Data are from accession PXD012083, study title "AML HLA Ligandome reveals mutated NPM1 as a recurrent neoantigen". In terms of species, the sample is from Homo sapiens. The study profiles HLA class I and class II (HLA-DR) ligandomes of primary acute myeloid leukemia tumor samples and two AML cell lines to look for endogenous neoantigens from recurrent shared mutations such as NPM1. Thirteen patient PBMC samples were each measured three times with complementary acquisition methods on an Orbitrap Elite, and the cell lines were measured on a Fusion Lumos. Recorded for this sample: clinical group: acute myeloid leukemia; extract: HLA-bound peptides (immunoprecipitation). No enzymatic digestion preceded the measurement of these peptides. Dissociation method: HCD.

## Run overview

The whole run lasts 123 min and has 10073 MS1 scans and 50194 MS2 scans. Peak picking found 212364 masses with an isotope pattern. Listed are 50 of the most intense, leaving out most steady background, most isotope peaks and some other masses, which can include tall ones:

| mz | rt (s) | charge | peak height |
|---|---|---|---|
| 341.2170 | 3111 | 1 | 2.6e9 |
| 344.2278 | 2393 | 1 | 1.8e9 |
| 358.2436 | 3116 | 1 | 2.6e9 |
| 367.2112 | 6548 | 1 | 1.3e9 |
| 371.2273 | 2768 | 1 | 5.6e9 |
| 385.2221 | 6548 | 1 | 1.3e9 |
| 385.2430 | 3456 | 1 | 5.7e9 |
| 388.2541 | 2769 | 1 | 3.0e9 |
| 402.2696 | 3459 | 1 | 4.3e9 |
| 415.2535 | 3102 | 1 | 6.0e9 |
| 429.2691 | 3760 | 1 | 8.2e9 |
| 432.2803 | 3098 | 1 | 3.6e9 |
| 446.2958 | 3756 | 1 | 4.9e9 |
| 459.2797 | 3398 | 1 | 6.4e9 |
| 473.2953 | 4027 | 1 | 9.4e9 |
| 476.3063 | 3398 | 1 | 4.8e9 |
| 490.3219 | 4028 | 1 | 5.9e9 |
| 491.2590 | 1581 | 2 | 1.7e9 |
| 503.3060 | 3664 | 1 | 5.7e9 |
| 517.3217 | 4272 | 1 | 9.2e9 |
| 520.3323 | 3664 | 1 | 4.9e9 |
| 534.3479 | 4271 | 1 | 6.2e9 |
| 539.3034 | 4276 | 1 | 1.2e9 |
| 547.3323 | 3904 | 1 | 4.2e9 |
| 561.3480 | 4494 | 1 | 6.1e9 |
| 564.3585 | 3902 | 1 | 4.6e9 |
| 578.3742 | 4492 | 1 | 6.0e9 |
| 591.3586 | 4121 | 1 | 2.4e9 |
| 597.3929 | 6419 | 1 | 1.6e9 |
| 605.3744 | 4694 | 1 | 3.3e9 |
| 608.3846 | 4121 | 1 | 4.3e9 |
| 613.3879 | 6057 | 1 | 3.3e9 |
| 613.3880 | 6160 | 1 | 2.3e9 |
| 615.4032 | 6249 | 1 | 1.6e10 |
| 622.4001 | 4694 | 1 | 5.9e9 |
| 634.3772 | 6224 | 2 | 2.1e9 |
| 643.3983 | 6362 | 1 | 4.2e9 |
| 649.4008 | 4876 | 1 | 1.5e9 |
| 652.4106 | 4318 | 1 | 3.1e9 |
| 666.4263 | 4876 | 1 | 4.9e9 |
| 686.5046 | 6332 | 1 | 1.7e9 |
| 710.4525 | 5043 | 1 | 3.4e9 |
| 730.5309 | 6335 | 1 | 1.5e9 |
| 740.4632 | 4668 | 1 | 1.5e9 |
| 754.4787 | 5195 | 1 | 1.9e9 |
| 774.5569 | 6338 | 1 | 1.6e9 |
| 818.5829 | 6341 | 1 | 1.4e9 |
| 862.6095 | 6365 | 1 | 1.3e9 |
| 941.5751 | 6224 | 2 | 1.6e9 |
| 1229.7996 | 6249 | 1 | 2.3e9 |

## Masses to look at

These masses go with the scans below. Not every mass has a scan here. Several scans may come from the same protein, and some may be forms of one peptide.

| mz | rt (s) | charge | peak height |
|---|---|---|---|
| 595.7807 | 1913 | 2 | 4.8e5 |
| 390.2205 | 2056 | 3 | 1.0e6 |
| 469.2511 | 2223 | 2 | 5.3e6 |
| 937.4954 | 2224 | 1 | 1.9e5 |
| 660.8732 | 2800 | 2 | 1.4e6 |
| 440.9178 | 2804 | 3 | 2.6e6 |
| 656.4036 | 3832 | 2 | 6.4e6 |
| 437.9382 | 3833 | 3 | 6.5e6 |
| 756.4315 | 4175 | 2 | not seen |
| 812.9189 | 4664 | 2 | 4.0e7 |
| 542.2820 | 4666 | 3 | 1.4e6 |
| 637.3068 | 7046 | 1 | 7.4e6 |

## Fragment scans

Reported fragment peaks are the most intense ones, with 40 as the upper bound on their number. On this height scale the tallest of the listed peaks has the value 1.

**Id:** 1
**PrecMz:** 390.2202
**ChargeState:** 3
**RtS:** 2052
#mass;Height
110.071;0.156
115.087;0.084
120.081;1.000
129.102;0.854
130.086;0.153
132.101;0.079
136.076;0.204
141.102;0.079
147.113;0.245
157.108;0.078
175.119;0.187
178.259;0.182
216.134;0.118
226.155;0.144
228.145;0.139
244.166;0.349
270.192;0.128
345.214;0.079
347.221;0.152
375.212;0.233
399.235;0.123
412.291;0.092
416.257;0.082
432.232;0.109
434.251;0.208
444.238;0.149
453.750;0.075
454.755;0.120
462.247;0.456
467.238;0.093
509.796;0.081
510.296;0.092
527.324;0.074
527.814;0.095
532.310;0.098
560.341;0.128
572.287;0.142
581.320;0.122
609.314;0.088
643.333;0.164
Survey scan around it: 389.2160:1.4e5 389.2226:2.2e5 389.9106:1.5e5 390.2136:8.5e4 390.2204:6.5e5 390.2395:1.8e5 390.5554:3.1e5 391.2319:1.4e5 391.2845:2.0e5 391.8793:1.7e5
First choice: RAFSFSKTPK
Conf.: 0.99
Other candidates: nothing close
Fragment assignments:
y1	147.113
y2	244.166
y3	345.214
y5	560.341
b2	228.145
b3	375.212
b4	462.247
b5	609.314
y1-H2O	129.102
y1-NH3	130.086
y2-H2O	226.155
b4-H2O	444.238
a3	347.221
a4	434.251
a5	581.320
internal SK	216.134
imm. F	120.081

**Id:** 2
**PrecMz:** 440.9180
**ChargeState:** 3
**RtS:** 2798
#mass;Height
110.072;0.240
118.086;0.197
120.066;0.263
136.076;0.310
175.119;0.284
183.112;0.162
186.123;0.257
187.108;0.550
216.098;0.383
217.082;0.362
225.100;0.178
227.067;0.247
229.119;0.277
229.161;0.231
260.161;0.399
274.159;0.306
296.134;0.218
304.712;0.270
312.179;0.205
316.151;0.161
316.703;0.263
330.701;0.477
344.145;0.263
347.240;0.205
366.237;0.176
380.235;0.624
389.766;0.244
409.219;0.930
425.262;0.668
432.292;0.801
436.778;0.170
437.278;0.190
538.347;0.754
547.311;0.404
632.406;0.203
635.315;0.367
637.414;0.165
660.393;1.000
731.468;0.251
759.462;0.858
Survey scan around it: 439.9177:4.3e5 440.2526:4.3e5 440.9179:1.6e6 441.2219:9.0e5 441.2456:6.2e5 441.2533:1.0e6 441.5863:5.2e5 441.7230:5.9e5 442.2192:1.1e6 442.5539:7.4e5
First choice: GHRPVLVLSQNT
Conf.: 0.90
Other candidates: nothing close
Fragment assignments:
y1	120.066
b5	547.311
b5++	274.159
b6	660.393
b6++	330.701
b7	759.462
b7++	380.235
b8++	436.778
y2-H2O	216.098
y2-NH3	217.082
a7	731.468
imm. H	110.072
b8++ iso1	437.278

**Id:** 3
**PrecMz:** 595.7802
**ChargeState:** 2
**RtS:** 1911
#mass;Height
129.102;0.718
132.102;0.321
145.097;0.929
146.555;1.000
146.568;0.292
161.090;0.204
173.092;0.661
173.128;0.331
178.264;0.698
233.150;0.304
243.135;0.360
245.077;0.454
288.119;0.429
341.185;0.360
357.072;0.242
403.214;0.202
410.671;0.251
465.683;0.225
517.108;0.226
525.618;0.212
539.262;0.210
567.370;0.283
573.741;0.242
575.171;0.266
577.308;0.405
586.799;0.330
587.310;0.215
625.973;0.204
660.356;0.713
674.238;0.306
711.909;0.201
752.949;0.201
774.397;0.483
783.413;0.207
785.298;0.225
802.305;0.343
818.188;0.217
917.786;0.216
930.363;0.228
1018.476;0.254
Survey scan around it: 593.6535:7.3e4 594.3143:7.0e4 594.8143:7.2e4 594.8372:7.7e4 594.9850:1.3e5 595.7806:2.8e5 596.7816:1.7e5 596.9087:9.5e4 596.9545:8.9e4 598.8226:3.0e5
First choice: TADENPDKSTL
Conf.: 0.98
Other candidates: nothing close
Fragment assignments:
y1	132.102
y2	233.150
y6	660.356
y7	774.397
y9	1018.476
b2	173.092
b3	288.119
a2	145.097

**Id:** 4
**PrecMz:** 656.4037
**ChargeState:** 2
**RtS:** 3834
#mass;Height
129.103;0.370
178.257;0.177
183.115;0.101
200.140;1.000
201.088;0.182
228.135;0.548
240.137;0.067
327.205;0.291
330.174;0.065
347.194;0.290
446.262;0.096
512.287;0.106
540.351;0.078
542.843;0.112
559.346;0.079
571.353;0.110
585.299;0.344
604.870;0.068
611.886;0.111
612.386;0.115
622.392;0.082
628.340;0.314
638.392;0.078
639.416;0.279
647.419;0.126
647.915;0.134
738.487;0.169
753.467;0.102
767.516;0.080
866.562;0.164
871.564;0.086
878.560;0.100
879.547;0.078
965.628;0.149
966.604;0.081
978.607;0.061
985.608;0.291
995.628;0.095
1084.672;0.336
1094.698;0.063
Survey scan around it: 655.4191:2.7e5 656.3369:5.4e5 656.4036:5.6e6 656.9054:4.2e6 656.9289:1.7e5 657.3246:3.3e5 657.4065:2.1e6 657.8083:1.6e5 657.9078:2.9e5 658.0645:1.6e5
First choice: NLVNAKLLVKEA
Conf.: 0.99
Other candidates: nothing close
Fragment assignments:
y3	347.194
y4	446.262
y5	559.346
y8	871.564
y9	985.608
y10	1084.672
y10++	542.843
b2	228.135
b3	327.205
b5	512.287
b7	753.467
b8	866.562
b9	965.628
b11++	611.886
y2-H2O	201.088
a2	200.140
b11++ iso1	612.386

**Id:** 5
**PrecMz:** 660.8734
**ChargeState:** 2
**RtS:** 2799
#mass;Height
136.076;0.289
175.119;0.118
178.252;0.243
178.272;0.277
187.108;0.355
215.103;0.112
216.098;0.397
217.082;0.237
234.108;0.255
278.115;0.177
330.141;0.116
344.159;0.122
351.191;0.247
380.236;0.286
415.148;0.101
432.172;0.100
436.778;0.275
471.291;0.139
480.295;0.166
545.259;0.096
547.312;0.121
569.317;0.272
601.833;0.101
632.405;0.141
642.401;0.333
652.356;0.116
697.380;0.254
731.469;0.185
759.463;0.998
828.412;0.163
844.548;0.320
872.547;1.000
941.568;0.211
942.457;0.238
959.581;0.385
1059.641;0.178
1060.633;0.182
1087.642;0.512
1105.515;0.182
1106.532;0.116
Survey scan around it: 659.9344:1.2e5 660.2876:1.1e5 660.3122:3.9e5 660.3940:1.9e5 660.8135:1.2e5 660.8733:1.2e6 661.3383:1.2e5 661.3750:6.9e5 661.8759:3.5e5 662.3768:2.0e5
Same neutral mass as scan 2, in a different charge state and at about the same time. Recurring here: that scan's b5, b7, b7++ and b8++.
First choice: GHRPVLVLSQNT
Conf.: 0.99
Other candidates: nothing close
Fragment assignments:
y2	234.108
b3	351.191
b5	547.312
b7	759.463
b7++	380.236
b8	872.547
b8++	436.778
b9	959.581
b9++	480.295
b10	1087.642
y2-H2O	216.098
y2-NH3	217.082
y3-H2O	344.159
y4-NH3	432.172
y5-NH3	545.259
b9-H2O	941.568
b9-H2O++	471.291
a7	731.469
a10	1059.641
precursor-NH3++	652.356
internal SQN	330.141

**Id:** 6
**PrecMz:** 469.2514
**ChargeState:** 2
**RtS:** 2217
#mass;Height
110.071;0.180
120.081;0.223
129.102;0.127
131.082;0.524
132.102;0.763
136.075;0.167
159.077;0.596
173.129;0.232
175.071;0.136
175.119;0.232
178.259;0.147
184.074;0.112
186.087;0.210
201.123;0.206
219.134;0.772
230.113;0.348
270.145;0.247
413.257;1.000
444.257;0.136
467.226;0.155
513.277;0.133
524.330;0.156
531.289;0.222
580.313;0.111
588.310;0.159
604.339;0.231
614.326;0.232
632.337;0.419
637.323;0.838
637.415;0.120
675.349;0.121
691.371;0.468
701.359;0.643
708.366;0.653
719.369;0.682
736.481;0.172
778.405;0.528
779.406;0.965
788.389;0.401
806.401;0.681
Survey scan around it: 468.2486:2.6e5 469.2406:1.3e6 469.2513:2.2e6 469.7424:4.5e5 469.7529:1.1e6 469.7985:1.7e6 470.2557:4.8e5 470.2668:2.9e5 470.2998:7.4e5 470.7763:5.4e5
First choice: SRLSSTSSL
Conf.: 0.99
Other candidates: nothing close
Fragment assignments:
y1	132.102
y2	219.134
b4	444.257
b5	531.289
b6	632.337
b7	719.369
b8	806.401
y2-H2O	201.123
b5-H2O	513.277
b6-H2O	614.326
b7-H2O	701.359
b8-H2O	788.389
a6	604.339
a7	691.371
a8	778.405

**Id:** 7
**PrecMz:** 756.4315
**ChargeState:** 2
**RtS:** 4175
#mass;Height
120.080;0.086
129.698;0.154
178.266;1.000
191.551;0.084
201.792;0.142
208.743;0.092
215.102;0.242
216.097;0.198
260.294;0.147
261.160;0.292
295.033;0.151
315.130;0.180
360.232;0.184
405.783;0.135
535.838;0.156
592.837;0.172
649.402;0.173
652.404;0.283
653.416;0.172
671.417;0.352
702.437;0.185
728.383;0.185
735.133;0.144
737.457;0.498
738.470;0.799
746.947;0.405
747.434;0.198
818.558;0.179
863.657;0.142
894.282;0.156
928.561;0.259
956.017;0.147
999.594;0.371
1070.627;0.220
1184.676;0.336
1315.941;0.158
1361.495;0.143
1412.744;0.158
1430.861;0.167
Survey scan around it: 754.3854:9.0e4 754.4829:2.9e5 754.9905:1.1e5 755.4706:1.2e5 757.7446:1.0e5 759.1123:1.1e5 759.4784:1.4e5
First choice: DVINAAEKLQVVGR
Conf.: 0.90
Other candidates: nothing close
Fragment assignments:
y6	671.417
y8	928.561
y9	999.594
y10	1070.627
y11	1184.676
y11++	592.837
b2	215.102
precursor-H2O++	747.434

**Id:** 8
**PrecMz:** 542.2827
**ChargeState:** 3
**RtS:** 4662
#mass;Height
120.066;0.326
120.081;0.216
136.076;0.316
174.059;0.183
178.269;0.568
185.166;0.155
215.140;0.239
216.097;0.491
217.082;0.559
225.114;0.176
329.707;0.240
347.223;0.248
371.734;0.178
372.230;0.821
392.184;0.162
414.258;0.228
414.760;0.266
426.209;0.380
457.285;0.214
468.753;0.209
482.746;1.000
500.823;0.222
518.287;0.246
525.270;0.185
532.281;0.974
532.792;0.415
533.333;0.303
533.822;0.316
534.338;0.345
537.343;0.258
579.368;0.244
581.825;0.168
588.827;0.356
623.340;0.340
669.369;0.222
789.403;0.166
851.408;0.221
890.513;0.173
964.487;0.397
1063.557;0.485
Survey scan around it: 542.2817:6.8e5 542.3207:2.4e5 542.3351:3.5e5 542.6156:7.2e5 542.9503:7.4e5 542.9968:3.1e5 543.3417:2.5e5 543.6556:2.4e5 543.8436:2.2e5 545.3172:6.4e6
Compared with scan 5, the neutral mass is about 304.09 Da heavier. Moved by the same mass, divided by the ion's charge: scan 5's b5 to 851.408 (b7 here), b7 to 1063.557 (b9 here), b7++ to 532.281 (b9++ here), b8++ to 588.827 (b10++ here).
First choice: [+42.0106]-MMGHRPVLVLSQNT
Conf.: 0.90
Other candidates: nothing close
Fragment assignments:
y1	120.066
b1	174.059
b7	851.408
b7++	426.209
b8	964.487
b8++	482.746
b9	1063.557
b9++	532.281
b10++	588.827
y2-H2O	216.097
y2-NH3	217.082
b11-H2O++	623.340

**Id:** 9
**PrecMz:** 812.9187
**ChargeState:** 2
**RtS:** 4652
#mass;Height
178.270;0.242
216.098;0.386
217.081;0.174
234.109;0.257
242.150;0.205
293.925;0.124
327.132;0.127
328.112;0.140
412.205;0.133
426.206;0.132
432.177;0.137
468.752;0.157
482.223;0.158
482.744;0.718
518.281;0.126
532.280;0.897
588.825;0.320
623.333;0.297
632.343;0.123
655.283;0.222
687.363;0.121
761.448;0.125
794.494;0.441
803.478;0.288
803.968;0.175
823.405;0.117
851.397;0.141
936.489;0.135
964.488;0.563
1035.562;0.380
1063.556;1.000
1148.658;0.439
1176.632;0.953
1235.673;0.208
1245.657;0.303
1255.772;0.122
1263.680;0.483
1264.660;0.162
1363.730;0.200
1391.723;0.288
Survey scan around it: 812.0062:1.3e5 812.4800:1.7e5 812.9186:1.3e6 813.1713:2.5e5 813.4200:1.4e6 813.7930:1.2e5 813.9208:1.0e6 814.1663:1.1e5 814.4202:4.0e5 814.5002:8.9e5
Same neutral mass as scan 8, in a different charge state and at about the same time. The peaks in common include scan 8's b7, b7++, b8, b8++, b9, b9++ and b10++.
First choice: [+42.0106]-MMGHRPVLVLSQNT
Conf.: 0.99
Other candidates: nothing close
Fragment assignments:
y2	234.109
b5	655.283
b7	851.397
b7++	426.206
b8	964.488
b8++	482.744
b9	1063.556
b9++	532.280
b10	1176.632
b10++	588.825
b11	1263.680
b11++	632.343
b12	1391.723
y2-H2O	216.098
y2-NH3	217.081
y4-NH3	432.177
b11-H2O	1245.657
b11-H2O++	623.333
b12-H2O++	687.363
a7	823.405
a8	936.489
a9	1035.562
a11	1235.673
a12	1363.730

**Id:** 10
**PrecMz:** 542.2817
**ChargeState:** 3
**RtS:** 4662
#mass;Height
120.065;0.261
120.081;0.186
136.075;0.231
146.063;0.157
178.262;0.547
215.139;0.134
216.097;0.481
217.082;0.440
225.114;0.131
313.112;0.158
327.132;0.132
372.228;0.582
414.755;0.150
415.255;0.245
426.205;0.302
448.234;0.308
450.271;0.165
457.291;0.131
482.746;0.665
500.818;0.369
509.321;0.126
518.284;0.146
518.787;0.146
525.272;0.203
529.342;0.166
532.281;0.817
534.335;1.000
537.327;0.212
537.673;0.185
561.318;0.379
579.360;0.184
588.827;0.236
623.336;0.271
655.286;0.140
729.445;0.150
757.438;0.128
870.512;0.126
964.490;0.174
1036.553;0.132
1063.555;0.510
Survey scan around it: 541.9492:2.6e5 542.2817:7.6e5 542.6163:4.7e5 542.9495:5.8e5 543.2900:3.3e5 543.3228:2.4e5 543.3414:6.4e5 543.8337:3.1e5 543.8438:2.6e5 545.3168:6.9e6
Same neutral mass as scan 9, in a different charge state and at about the same time. The peaks in common include scan 9's b5, b7++, b8, b8++, b9, b9++ and b10++.
First choice: [+42.0106]-MMGHRPVLVLSQNT
Conf.: 0.90
Other candidates: nothing close
Fragment assignments:
y1	120.065
b5	655.286
b7++	426.205
b8	964.490
b8++	482.746
b9	1063.555
b9++	532.281
b10++	588.827
y2-H2O	216.097
y2-NH3	217.082
b11-H2O++	623.336
a1	146.063

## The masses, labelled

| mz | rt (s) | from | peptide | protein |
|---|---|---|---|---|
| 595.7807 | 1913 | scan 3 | TADENPDKSTL | ECT2 |
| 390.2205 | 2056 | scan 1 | RAFSFSKTPK | ECT2 |
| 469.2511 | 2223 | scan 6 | SRLSSTSSL | ECT2 |
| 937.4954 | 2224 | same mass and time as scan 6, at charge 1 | SRLSSTSSL | ECT2 |
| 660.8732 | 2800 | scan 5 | GHRPVLVLSQNT | CCT3 |
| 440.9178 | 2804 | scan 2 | GHRPVLVLSQNT | CCT3 |
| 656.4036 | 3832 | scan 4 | NLVNAKLLVKEA | PHGDH |
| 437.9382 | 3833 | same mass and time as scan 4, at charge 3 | NLVNAKLLVKEA | PHGDH |
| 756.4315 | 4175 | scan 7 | DVINAAEKLQVVGR | PHGDH |
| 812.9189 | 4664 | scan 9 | [+42.0106]-MMGHRPVLVLSQNT | CCT3 |
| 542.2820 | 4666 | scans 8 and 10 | [+42.0106]-MMGHRPVLVLSQNT | CCT3 |
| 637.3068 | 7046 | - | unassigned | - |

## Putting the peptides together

- Scans 1, 3 and 6: 3 peptides of Protein ECT2 (ECT2, Q9H8V3). These scans cover residues 614-624, 839-848 and 876-884 of its 914 residues.
- Scans 2, 5, 8, 9 and 10: 2 peptides of T-complex protein 1 subunit gamma (CCT3, P49368). These scans cover residues 1-14 of its 545 residues.
- Scans 4 and 7: 2 peptides of D-3-phosphoglycerate dehydrogenase (PHGDH, O43175). These scans cover residues 62-75 and 389-400 of its 533 residues.